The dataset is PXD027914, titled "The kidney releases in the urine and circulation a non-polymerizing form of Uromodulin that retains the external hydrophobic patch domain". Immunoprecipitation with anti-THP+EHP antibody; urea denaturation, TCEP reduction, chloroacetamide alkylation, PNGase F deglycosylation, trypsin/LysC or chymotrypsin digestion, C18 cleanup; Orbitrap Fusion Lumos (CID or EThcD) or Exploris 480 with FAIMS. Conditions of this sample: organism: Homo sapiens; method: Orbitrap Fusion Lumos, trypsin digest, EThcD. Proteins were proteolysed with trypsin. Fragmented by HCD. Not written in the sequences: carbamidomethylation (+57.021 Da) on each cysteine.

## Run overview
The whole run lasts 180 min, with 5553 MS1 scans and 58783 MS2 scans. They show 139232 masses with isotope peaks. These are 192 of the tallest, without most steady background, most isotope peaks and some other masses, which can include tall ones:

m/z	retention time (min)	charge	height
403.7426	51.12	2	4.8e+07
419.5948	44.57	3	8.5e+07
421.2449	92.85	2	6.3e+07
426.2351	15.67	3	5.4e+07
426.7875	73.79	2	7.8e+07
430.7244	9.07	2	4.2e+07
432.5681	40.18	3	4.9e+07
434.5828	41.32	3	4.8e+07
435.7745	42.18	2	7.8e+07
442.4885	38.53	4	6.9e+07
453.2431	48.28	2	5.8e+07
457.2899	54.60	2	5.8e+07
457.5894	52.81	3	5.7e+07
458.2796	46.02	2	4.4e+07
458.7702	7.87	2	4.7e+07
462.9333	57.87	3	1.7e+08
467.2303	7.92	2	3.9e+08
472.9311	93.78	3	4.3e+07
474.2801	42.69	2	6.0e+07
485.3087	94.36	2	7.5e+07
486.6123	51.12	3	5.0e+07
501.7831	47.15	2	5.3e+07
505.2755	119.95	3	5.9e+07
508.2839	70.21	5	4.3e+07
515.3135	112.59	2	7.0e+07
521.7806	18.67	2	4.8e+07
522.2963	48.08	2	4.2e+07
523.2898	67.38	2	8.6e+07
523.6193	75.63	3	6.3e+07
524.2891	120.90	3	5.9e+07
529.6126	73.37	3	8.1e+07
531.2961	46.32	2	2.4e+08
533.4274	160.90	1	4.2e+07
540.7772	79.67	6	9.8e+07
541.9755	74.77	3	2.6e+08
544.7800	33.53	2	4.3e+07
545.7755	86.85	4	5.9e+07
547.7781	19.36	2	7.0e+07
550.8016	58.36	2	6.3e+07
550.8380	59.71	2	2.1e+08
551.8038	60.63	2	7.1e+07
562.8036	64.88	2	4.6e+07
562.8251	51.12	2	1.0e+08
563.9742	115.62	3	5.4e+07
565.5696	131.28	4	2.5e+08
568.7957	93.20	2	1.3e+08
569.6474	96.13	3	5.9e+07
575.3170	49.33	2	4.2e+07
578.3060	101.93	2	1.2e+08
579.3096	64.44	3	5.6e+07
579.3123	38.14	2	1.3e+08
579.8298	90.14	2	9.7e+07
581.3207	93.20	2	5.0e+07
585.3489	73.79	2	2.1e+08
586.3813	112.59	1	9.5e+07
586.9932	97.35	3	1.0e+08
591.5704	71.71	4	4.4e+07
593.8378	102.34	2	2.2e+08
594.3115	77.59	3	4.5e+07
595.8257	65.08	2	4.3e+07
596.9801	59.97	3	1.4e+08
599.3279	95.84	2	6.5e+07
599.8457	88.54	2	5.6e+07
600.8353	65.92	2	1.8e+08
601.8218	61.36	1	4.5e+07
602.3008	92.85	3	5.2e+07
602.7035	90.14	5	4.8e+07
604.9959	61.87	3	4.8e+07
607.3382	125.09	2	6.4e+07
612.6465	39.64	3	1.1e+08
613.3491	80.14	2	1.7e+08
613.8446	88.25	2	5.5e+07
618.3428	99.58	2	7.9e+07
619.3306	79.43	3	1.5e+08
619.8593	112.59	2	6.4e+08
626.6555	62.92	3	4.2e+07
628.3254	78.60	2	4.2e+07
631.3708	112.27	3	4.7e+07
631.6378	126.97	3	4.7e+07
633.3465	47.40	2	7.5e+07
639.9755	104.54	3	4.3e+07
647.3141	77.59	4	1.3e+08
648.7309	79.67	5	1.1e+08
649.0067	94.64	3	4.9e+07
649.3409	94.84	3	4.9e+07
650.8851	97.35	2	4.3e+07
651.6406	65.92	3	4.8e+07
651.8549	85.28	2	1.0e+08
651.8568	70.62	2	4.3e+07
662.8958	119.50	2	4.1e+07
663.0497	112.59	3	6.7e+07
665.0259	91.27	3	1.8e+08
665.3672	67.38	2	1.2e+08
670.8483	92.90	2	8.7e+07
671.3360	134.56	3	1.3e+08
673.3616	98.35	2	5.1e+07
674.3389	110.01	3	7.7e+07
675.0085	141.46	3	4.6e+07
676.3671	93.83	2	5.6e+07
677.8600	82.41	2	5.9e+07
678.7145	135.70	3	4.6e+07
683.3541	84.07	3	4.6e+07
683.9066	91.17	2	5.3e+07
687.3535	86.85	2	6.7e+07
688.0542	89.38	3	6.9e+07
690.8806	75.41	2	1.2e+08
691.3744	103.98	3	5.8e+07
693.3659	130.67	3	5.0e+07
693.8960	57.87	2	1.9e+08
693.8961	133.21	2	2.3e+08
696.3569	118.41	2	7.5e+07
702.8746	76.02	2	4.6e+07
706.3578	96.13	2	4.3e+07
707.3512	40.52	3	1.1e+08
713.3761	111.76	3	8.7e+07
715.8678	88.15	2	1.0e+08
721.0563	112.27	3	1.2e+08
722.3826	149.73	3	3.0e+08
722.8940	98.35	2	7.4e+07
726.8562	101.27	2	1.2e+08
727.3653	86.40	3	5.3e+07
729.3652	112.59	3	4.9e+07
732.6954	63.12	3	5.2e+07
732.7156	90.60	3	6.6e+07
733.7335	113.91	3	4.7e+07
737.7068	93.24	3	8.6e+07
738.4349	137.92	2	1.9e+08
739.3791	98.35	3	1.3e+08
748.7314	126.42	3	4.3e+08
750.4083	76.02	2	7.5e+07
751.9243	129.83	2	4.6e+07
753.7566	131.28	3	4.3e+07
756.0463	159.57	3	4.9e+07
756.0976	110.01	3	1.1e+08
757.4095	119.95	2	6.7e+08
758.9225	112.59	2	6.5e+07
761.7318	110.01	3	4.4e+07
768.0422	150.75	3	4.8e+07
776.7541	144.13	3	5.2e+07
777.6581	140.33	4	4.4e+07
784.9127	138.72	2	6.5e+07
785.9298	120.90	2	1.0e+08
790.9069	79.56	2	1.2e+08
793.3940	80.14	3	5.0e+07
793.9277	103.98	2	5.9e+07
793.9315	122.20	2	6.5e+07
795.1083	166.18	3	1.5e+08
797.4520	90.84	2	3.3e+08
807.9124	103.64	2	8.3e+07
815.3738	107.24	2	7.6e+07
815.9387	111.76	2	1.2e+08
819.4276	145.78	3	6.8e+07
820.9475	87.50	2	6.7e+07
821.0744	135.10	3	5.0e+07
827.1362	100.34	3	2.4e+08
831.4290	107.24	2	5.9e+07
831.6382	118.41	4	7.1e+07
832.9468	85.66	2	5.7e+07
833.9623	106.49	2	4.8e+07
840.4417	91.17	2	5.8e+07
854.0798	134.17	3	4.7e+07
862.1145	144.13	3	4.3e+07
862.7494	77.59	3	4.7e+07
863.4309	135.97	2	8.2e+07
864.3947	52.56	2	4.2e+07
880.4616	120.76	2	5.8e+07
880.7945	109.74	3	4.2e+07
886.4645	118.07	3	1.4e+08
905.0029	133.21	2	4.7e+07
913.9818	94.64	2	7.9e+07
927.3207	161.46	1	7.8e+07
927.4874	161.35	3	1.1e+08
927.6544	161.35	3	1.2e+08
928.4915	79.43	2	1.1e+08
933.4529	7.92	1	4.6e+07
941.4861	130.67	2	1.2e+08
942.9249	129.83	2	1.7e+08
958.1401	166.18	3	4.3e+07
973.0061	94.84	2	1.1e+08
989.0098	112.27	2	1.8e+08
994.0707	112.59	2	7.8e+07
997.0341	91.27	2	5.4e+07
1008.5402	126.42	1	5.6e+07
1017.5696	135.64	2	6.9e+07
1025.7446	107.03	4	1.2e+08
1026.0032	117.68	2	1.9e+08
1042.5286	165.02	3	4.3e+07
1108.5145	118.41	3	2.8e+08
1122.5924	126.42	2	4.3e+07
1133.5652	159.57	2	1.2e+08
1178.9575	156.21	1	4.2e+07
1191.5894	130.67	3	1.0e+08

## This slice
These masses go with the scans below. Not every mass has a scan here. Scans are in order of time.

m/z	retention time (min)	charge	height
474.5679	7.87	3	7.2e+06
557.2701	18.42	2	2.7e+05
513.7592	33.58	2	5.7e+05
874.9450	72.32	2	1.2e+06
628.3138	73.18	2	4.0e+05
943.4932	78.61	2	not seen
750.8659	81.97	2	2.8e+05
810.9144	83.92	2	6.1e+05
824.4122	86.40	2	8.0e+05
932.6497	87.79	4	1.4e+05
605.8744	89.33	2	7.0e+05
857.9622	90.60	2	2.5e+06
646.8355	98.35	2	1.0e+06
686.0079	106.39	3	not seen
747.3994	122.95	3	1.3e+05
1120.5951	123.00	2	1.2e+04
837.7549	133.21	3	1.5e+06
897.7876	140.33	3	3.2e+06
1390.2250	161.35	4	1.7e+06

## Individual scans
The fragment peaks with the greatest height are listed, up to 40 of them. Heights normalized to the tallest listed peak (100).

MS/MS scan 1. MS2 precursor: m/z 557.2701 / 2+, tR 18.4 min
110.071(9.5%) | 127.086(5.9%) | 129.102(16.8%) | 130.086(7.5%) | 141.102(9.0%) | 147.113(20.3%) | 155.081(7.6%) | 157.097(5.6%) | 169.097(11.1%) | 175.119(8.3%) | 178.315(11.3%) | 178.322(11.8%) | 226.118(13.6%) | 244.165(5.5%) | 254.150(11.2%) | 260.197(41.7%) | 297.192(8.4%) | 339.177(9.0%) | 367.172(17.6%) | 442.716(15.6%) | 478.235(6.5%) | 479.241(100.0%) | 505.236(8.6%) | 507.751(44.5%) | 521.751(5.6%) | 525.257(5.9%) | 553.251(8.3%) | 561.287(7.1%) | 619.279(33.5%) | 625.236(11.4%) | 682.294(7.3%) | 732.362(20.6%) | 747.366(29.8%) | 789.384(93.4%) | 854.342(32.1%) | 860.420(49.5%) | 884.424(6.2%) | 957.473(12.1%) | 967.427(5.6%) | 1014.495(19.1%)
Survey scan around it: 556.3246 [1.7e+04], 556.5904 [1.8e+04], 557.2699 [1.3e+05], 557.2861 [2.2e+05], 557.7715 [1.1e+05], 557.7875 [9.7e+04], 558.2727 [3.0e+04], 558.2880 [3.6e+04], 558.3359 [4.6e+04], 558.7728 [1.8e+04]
What it could be:
1. ASAHWEGDLK (prob. 0.99)
Explained peaks: 260.20 (y2); 854.34 (b8); 747.37 (y6); 147.11 (y1); 367.17 (b4); 129.10 (y1-H2O); 442.72 (y7^2); 110.07 (immonium H); 339.18 (a4); 553.25 (b5); 130.09 (y1-NH3); 682.29 (b6); 561.29 (y5); 478.24 (y8^2); 884.42 (y7); 525.26 (a5); 521.75 (y9^2); 967.43 (b9)
Apparently also in the isolation window: VGPAGLNNSER (2+), giving 157.10 (b2); 175.12 (y1); 254.15 (b3); 505.24 (y4); 619.28 (y5); 732.36 (y6); 789.38 (y7); 860.42 (y8); 957.47 (y9); 1014.50 (y10)

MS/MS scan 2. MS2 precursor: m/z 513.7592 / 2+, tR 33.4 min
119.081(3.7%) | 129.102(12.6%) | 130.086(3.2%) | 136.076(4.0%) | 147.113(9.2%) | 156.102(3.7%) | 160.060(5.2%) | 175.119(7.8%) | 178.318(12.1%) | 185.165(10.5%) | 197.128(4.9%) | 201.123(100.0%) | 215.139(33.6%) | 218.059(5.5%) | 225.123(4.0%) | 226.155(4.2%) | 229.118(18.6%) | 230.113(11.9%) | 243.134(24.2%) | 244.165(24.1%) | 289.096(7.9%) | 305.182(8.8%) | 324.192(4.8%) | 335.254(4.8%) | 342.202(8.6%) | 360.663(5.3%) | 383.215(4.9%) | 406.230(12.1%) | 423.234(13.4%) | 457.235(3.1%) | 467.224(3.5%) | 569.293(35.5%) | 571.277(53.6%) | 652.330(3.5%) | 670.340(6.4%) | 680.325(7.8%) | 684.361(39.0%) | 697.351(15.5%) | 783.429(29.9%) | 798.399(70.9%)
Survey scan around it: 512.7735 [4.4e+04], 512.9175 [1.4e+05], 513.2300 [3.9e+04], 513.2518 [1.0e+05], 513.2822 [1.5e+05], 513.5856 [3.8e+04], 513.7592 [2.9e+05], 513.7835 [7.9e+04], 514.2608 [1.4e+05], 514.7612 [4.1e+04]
What it could be:
1. DITQYTSAK (prob. 0.99)
Explained peaks: 201.12 (a2); 798.40 (y7); 569.29 (y5); 215.14 (internal-IT); 229.12 (b2); 697.35 (y6); 129.10 (y1-H2O); 406.23 (y4); 230.11 (internal-TQ); 147.11 (y1); 305.18 (y3); 680.33 (y6-NH3); 197.13 (internal-IT-H2O); 136.08 (immonium Y); 130.09 (y1-NH3)

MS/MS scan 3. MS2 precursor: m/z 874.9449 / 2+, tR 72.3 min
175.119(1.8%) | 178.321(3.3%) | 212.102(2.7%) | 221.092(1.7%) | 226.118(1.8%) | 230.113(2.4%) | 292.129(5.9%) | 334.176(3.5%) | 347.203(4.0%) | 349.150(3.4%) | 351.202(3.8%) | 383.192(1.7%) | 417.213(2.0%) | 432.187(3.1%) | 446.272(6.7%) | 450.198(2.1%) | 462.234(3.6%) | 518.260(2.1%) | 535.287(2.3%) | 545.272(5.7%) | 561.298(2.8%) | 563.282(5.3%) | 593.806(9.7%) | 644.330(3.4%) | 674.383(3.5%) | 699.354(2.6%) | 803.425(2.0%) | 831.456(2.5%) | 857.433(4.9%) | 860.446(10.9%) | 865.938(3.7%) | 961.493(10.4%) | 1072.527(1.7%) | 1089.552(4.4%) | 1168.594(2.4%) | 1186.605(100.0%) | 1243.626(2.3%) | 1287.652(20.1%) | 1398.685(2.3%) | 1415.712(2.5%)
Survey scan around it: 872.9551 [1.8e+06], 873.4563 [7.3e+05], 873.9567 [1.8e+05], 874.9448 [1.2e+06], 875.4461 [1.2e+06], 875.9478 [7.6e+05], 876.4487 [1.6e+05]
What it could be:
1. LGYQTPQTGELDVATR (prob. 0.99)
Explained peaks: 1186.61 (y11); 1287.65 (y12); 860.45 (y8); 961.49 (y9); 593.81 (y11^2); 446.27 (y4); 292.13 (internal-YQ); 563.28 (b5); 1089.55 (y10); 347.20 (y3); 865.94 (prec-H2O^2); 462.23 (b4); 334.18 (b3); 674.38 (y6); 349.15 (internal-GYQ); 644.33 (y12^2); 561.30 (y5); 212.10 (internal-QT-H2O); 699.35 (y13-H2O^2); 1415.71 (y13); 1168.59 (y11-H2O); 230.11 (internal-QT); 535.29 (a5); 1398.69 (y13-NH3); 450.20 (internal-GYQT); 803.43 (y7); 175.12 (y1); 226.12 (internal-PQ); 221.09 (internal-GY); 1072.53 (y10-NH3)

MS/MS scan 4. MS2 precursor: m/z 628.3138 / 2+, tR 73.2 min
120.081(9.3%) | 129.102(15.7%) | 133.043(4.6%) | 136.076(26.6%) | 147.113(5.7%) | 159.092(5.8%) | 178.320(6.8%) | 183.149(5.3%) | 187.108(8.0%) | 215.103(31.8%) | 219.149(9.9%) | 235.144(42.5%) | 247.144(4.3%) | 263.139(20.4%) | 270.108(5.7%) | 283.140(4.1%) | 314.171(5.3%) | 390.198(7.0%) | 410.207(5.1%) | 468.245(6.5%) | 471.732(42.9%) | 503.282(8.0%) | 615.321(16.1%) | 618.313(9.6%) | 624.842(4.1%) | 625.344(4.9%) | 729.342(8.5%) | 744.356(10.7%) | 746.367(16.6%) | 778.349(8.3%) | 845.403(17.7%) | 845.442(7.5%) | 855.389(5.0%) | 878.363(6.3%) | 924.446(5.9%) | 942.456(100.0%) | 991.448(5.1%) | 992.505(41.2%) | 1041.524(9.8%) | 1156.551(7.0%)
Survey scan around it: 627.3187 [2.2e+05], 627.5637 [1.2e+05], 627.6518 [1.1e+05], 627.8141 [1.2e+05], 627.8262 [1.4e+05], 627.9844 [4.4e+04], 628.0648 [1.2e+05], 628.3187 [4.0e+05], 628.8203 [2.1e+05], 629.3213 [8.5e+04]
What it could be:
1. VDVPTEFTGYK (prob. 0.99)
Explained peaks: 942.46 (y8); 471.73 (y8^2); 215.10 (b2); 136.08 (immonium Y); 845.40 (y7); 129.10 (y1-H2O); 744.36 (y6); 1041.52 (y9); 120.08 (immonium F); 187.11 (a2); 1156.55 (y10); 468.25 (y4); 924.45 (y8-H2O); 147.11 (y1); 314.17 (b3)

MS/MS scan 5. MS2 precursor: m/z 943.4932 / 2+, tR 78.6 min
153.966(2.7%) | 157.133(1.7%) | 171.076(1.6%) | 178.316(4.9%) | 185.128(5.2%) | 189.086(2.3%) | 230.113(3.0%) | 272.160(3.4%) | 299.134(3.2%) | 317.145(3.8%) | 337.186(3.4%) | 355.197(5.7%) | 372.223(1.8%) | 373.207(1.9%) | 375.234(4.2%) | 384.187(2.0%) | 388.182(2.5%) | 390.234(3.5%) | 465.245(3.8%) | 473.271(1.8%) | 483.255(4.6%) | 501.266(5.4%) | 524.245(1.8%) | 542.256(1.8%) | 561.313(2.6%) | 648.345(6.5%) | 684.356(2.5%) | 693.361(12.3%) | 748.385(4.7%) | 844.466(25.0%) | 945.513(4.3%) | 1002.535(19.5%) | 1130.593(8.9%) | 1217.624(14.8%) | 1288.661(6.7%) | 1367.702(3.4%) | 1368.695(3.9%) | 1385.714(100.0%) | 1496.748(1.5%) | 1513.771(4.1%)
What it could be:
1. LASTQPASQGTPVSWSLR (prob. 0.99)
Explained peaks: 1385.71 (y13); 844.47 (y7); 1002.54 (y9); 1217.62 (y11); 693.36 (y13^2); 1130.59 (y10); 1288.66 (y12); 648.35 (y5); 355.20 (b4-H2O); 501.27 (b5); 185.13 (b2); 748.39 (y14-H2O^2); 483.26 (b5-H2O); 945.51 (y8); 375.23 (y3); 1513.77 (y14); 1368.70 (y13-NH3); 317.15 (internal-STQ); 1367.70 (y13-H2O); 272.16 (b3); 299.13 (internal-STQ-H2O); 230.11 (internal-TQ); 561.31 (y4); 684.36 (y13-H2O^2); 388.18 (internal-ASTQ); 189.09 (internal-ST); 384.19 (internal-QPAS); 373.21 (b4); 542.26 (internal-PASQGT); 473.27 (a5); 157.13 (a2); 171.08 (internal-ST-H2O); 1496.75 (y14-NH3)

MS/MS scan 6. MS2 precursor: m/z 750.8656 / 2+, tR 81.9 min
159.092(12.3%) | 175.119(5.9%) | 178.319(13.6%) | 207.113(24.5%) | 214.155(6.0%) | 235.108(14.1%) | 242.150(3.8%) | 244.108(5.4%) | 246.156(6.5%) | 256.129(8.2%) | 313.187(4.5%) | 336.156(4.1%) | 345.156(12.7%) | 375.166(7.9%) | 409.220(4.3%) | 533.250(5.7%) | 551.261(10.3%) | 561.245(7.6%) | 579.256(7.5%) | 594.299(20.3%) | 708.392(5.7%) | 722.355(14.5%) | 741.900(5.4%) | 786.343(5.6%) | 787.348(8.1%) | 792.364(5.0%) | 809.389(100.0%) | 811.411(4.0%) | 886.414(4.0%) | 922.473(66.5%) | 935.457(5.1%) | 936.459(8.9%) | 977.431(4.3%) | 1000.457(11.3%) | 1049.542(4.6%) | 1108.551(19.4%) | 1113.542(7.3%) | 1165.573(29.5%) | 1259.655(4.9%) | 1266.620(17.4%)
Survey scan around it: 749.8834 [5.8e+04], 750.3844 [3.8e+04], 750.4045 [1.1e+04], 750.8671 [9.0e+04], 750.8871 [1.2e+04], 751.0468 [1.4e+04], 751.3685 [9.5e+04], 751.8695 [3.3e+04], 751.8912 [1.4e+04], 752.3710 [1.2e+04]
What it could be:
1. SFTGWISQGQYAR (prob. 0.99)
Explained peaks: 809.39 (y7); 922.47 (y8); 1165.57 (y10); 207.11 (a2); 594.30 (y5); 1108.55 (y9); 1266.62 (y11); 722.36 (y6); 235.11 (b2); 345.16 (internal-TGW); 159.09 (immonium W); 551.26 (a5); 375.17 (b4-H2O); 561.25 (b5-H2O); 579.26 (b5); 246.16 (y2); 175.12 (y1); 244.11 (internal-GW); 792.36 (y7-NH3); 409.22 (y3); 336.16 (b3)

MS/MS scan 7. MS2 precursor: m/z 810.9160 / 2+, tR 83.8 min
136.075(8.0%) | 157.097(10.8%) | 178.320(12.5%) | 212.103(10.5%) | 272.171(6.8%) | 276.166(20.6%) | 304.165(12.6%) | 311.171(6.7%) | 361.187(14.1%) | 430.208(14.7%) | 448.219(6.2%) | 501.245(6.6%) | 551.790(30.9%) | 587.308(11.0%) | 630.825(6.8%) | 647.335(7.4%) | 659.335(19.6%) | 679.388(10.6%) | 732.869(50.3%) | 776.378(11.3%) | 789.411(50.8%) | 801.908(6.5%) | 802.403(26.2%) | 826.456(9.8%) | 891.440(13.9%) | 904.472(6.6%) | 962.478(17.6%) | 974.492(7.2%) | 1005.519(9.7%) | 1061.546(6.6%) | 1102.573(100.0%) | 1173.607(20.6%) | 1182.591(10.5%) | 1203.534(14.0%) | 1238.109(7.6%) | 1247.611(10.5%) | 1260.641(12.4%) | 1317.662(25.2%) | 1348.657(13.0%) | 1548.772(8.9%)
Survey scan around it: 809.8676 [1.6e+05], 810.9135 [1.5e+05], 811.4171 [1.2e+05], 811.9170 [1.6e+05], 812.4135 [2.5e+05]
What it could be:
1. [+43.0058]-LFGSAPTKEEIETR (prob. 0.85)
2. something unlisted (prob. 0.15)
Explained peaks: 1102.57 (y9); 732.87 (y13^2); 551.79 (y9^2); 802.40 (prec-NH3^2); 1317.66 (y12); 276.17 (y2); 1173.61 (y10); 659.34 (y12^2); 430.21 (b4-H2O); 361.19 (b3); 304.17 (b2); 1260.64 (y11); 776.38 (y6); 587.31 (y10^2); 157.10 (b1); 1005.52 (y8); 647.34 (y5); 974.49 (b9); 630.83 (y11^2); 501.25 (b5-H2O); 904.47 (y7); 801.91 (prec-H2O^2); 448.22 (b4)

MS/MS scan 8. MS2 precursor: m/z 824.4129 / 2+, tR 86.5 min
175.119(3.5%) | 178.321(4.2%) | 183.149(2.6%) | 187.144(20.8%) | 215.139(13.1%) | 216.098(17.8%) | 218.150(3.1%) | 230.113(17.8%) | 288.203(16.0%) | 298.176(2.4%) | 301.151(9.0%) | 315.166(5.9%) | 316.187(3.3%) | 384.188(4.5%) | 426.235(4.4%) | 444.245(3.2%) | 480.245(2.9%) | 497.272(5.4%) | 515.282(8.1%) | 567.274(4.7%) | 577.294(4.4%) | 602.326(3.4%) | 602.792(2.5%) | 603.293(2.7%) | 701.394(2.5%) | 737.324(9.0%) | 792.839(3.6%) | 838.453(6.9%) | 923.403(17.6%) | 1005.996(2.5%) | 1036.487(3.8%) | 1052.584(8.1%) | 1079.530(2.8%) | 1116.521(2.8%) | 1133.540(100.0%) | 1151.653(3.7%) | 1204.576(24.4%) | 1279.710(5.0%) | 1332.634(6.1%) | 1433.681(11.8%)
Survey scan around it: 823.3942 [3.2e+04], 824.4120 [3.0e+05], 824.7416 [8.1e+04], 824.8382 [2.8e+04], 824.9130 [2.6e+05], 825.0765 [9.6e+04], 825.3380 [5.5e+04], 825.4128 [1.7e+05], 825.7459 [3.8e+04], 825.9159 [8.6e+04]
What it could be:
1. TITQAPIWCSSDLR (prob. 0.99)
Explained peaks: 1133.54 (y9); 1204.58 (y10); 187.14 (a2); 230.11 (internal-TQ); 923.40 (y7); 288.20 (y2); 215.14 (b2); 1433.68 (y12); 301.15 (internal-TQA); 737.32 (y6); 515.28 (b5); 1332.63 (y11); 497.27 (b5-H2O); 567.27 (y9^2); 577.29 (y5); 426.24 (b4-H2O); 1036.49 (y8); 175.12 (y1); 316.19 (b3); 444.25 (b4); 1116.52 (y9-NH3); 603.29 (y10^2 M+1); 602.79 (y10^2); 298.18 (b3-H2O)
Apparently also in the isolation window: SQVFSTADDNQGAVTIHVLQGER (3+), giving 216.10 (b2); 315.17 (b3); 602.33 (y5); 701.39 (y6); 838.45 (y7); 1052.58 (y9); 1151.65 (y10); 1279.71 (y12)

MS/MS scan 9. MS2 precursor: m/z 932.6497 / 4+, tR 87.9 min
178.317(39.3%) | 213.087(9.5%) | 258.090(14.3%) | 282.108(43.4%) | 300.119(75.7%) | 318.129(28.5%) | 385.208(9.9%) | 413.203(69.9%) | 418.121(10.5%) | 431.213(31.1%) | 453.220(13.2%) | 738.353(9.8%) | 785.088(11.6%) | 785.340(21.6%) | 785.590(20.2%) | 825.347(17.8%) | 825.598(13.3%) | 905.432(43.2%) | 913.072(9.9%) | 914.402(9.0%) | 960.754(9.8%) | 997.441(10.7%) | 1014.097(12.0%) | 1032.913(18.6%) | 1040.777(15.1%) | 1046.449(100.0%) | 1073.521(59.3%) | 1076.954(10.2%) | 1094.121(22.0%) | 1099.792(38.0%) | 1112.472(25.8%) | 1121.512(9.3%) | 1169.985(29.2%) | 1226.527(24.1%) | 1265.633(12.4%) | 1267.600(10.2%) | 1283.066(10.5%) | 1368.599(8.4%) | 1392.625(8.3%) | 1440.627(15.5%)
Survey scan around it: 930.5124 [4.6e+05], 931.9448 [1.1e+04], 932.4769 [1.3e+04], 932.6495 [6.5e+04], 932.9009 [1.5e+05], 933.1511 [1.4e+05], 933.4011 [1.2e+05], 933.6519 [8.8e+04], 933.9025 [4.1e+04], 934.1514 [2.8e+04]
What it could be:
1. [+42.0106]-STSICPCGSGNLLDACCGHYHAGHPAPCASALMR (prob. 0.90)
Explained peaks: 1046.45 (y29^3); 300.12 (b3-H2O); 413.20 (b4-H2O); 1073.52 (y10); 905.43 (y8); 1099.79 (y30^3); 431.21 (b4); 1169.99 (y21^2); 318.13 (b3); 1112.47 (y20^2); 1226.53 (y22^2); 1440.63 (y27^2); 258.09 (internal-CP); 453.22 (y8^2); 1014.10 (y28^3); 418.12 (internal-CPC); 1283.07 (y23^2); 1267.60 (y12); 1076.95 (y19^2); 960.75 (y27^3); 738.35 (y14^2); 213.09 (b2-H2O); 1368.60 (y25^2)

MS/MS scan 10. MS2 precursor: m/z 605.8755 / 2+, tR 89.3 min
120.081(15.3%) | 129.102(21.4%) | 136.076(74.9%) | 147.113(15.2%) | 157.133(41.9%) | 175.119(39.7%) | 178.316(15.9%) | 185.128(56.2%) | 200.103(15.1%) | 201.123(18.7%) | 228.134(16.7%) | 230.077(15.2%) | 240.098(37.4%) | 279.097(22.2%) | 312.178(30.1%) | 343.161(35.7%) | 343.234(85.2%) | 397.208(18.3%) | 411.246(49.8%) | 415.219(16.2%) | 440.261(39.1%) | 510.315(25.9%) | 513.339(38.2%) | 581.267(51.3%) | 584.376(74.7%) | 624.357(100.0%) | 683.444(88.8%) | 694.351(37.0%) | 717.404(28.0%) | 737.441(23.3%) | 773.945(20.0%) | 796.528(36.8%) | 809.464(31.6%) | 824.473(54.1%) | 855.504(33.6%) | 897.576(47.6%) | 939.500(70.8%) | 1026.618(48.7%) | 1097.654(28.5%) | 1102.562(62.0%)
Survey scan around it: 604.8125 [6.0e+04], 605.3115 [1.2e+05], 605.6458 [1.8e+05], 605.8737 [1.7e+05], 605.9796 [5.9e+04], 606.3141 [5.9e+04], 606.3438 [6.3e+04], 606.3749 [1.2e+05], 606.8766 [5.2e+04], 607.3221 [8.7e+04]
What it could be:
1. LAETLVAGLPVK (prob. 0.99)
Explained peaks: 683.44 (y7); 343.23 (y3); 584.38 (y6); 185.13 (b2); 1026.62 (y10); 897.58 (y9); 157.13 (a2); 513.34 (y5); 796.53 (y8); 1097.65 (y11); 129.10 (y1-H2O); 397.21 (b4-H2O); 228.13 (internal-VAG); 415.22 (b4); 147.11 (y1)
Apparently also in the isolation window: QQLNDIYDSLNVVHR (3+), giving 175.12 (y1); 312.18 (y2); 411.25 (y3); 510.32 (y4); 624.36 (y5); 737.44 (y6); 824.47 (y7); 939.50 (y8); 1102.56 (y9)

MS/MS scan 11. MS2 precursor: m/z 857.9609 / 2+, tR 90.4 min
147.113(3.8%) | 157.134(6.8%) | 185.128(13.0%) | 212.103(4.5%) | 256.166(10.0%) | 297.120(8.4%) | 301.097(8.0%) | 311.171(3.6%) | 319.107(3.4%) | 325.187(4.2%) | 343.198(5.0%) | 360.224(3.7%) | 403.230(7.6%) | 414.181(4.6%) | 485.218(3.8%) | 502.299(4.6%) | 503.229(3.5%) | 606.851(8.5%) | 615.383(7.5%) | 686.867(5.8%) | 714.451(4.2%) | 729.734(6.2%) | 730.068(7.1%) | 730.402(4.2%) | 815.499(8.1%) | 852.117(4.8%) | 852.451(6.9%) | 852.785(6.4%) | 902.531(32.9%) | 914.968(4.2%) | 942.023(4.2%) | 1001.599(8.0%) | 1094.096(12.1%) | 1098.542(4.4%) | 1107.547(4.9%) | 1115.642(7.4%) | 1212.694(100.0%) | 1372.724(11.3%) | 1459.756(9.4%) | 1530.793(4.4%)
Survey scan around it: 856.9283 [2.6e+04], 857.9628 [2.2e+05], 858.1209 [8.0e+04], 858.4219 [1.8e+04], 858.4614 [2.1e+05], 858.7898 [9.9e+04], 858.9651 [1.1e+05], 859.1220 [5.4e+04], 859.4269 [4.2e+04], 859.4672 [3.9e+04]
What it could be:
1. ALASCPNVSTVLVVER (prob. 0.99)
Explained peaks: 1212.69 (y11); 902.53 (y8); 185.13 (b2); 1372.72 (y12); 256.17 (b3); 1459.76 (y13); 606.85 (y11^2); 815.50 (y7); 1001.60 (y9); 301.10 (internal-ASC-H2O); 403.23 (y3); 615.38 (y5); 1115.64 (y10); 157.13 (a2); 686.87 (y12^2); 343.20 (b4); 502.30 (y4); 212.10 (internal-PN); 1530.79 (y14); 714.45 (y6); 325.19 (b4-H2O); 485.22 (b5-H2O); 311.17 (internal-PNV); 503.23 (b5); 319.11 (internal-ASC)

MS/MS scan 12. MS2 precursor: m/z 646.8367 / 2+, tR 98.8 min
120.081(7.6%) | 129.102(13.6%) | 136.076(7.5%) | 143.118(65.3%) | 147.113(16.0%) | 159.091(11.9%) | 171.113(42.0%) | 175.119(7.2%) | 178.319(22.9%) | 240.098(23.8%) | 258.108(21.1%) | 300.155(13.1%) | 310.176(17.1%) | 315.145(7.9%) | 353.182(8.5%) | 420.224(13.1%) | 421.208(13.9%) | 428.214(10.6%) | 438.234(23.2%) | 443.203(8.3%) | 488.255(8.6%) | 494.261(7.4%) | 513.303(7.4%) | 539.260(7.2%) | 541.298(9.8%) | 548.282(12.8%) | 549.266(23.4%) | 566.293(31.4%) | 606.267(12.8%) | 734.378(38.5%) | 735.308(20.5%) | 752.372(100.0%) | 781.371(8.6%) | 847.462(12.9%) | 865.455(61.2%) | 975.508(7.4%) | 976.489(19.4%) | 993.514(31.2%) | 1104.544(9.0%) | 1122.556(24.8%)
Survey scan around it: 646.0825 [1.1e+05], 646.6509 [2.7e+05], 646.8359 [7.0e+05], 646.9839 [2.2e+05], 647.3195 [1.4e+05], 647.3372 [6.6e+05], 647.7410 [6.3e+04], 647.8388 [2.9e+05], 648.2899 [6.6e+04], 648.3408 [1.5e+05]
What it could be:
1. GLEQLWQQYK (prob. 0.99)
Explained peaks: 752.37 (y5); 143.12 (a2); 865.46 (y6); 171.11 (b2); 566.29 (y4); 993.51 (y7); 1122.56 (y8); 240.10 (internal-EQ-H2O); 549.27 (y4-NH3); 438.23 (y3); 258.11 (internal-EQ); 976.49 (y7-NH3); 310.18 (y2); 147.11 (y1); 421.21 (y3-NH3); 129.10 (y1-H2O); 420.22 (y3-H2O); 300.16 (b3); 548.28 (y4-H2O); 606.27 (internal-WQQY); 159.09 (immonium W); 428.21 (b4); 541.30 (b5); 1104.54 (y8-H2O); 443.20 (internal-WQQ); 315.15 (internal-WQ); 136.08 (immonium Y); 513.30 (a5)

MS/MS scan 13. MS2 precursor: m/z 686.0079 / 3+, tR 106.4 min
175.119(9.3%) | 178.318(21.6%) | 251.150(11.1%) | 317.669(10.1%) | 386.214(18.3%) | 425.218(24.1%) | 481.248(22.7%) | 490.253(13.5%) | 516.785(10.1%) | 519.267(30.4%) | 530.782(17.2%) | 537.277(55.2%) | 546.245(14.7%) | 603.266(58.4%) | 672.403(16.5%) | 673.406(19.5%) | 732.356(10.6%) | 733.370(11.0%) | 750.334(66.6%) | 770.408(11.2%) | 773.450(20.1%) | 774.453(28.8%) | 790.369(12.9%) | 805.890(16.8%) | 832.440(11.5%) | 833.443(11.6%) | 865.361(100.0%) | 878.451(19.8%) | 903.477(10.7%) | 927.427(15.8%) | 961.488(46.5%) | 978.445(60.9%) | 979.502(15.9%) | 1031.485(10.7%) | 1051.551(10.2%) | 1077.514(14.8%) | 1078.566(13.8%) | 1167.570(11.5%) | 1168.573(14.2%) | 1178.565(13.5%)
What it could be:
1. HIQGTPPFTVLDFGCGPGR (prob. 0.75)
2. HLQGTPPFTVLDFGCGPGR (prob. 0.25)
Leucine and isoleucine cannot be told apart here.
Explained peaks, assuming the first: 865.36 (y8); 750.33 (y7); 978.45 (y9); 603.27 (y6); 537.28 (b5); 961.49 (b9-H2O); 519.27 (b5-H2O); 481.25 (b9-H2O^2); 878.45 (b8); 386.21 (y4); 530.78 (b10-H2O^2); 979.50 (b9); 1077.51 (y10); 546.25 (y5); 1078.57 (b10); 1178.57 (y11); 490.25 (b9^2); 251.15 (b2); 317.67 (b6^2); 175.12 (y1)

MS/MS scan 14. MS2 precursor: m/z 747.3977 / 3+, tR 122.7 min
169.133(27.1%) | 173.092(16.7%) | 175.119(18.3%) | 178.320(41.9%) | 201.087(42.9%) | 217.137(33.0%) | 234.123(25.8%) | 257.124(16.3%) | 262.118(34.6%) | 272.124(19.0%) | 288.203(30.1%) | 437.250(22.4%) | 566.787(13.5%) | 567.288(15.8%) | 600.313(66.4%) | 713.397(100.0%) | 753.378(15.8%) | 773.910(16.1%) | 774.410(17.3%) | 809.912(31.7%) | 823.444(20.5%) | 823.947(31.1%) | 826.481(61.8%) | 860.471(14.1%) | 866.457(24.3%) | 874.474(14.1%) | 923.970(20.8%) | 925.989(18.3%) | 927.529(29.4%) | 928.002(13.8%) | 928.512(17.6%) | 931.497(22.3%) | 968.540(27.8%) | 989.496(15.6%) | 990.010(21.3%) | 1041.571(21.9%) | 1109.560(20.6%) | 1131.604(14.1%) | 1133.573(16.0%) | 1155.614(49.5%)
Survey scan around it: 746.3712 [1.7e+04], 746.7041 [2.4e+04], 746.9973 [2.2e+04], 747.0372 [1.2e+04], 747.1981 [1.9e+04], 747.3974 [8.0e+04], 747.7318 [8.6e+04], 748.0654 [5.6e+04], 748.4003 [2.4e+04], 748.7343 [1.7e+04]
What it could be:
1. LMQQIDKDLNNTLLYVYR (prob. 0.90)
Explained peaks: 713.40 (y5); 600.31 (y4); 826.48 (y6); 1155.61 (y9); 217.14 (a2); 927.53 (y7); 437.25 (y3); 1041.57 (y8); 990.01 (y16-NH3^2); 925.99 (y15-NH3^2); 175.12 (y1); 257.12 (internal-QQ)

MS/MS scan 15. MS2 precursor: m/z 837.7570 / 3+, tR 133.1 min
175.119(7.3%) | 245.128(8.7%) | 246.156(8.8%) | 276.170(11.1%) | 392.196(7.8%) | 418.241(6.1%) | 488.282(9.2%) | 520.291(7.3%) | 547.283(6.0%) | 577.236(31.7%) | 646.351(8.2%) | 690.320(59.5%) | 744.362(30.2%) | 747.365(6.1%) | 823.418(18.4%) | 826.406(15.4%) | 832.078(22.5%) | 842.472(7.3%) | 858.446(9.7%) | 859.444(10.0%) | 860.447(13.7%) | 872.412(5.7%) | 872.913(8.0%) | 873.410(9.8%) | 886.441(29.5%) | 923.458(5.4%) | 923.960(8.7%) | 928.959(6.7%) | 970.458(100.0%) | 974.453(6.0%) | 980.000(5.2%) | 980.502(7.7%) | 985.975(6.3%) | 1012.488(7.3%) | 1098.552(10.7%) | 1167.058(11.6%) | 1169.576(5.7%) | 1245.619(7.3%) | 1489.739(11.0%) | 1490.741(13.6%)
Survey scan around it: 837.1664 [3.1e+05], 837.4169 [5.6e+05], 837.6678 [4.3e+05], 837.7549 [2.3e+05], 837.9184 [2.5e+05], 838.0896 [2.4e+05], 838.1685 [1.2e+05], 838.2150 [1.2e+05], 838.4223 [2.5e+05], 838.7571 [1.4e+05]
What it could be:
1. [+43.0058]-LLRDDRYEVYGLDIGSDAIER (prob. 0.30)
2. something unlisted (prob. 0.70)
Explained peaks: 832.08 (prec-NH3^3); 826.41 (b13^2); 860.45 (y8); 488.28 (y4); 175.12 (y1); 1012.49 (b17^2); 985.98 (y17^2); 747.37 (y7); 1169.58 (y20-NH3^2)

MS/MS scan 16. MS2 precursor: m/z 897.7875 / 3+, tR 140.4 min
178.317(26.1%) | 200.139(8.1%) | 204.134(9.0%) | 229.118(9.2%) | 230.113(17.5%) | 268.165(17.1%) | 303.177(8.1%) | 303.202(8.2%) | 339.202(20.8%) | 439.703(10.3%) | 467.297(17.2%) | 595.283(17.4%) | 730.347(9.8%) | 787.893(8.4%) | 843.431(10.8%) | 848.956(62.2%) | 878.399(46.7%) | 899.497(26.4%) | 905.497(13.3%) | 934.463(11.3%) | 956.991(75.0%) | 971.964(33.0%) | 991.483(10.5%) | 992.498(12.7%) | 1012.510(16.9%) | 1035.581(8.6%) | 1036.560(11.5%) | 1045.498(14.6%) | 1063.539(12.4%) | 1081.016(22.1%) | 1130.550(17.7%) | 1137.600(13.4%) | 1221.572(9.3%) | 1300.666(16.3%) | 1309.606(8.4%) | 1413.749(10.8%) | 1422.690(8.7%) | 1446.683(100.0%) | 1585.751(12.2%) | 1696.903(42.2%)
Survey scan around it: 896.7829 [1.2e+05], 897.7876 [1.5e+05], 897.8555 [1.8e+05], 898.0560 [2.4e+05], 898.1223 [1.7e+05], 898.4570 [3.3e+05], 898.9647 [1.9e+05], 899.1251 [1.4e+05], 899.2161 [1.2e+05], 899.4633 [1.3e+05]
What it could be:
1. TQM[+15.9949]NYDLIPSVIYTHPEIAWVGK (prob. 0.90)
Explained peaks: 848.96 (y15^2); 1696.90 (y15); 899.50 (y8); 230.11 (b2); 1300.67 (y11); 1137.60 (y10); 905.50 (y16^2); 1036.56 (y9); 1413.75 (y12); 204.13 (y2); 303.20 (y3)

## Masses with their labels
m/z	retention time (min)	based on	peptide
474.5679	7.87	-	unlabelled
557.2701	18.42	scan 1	ASAHWEGDLK
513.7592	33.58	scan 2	DITQYTSAK
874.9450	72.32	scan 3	LGYQTPQTGELDVATR
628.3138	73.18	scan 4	VDVPTEFTGYK
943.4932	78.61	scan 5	LASTQPASQGTPVSWSLR
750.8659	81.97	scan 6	SFTGWISQGQYAR
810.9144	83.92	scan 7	[+43.0058]-LFGSAPTKEEIETR
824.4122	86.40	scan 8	TITQAPIWCSSDLR
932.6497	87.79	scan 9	[+42.0106]-STSICPCGSGNLLDACCGHYHAGHPAPCASALMR
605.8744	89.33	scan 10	LAETLVAGLPVK
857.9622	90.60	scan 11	ALASCPNVSTVLVVER
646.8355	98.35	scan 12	GLEQLWQQYK
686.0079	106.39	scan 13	HIQGTPPFTVLDFGCGPGR (I or L uncertain)
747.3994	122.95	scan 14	LMQQIDKDLNNTLLYVYR
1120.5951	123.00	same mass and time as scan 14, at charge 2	LMQQIDKDLNNTLLYVYR
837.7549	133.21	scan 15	[+43.0058]-LLRDDRYEVYGLDIGSDAIER (only a guess)
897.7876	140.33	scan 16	TQM[+15.9949]NYDLIPSVIYTHPEIAWVGK
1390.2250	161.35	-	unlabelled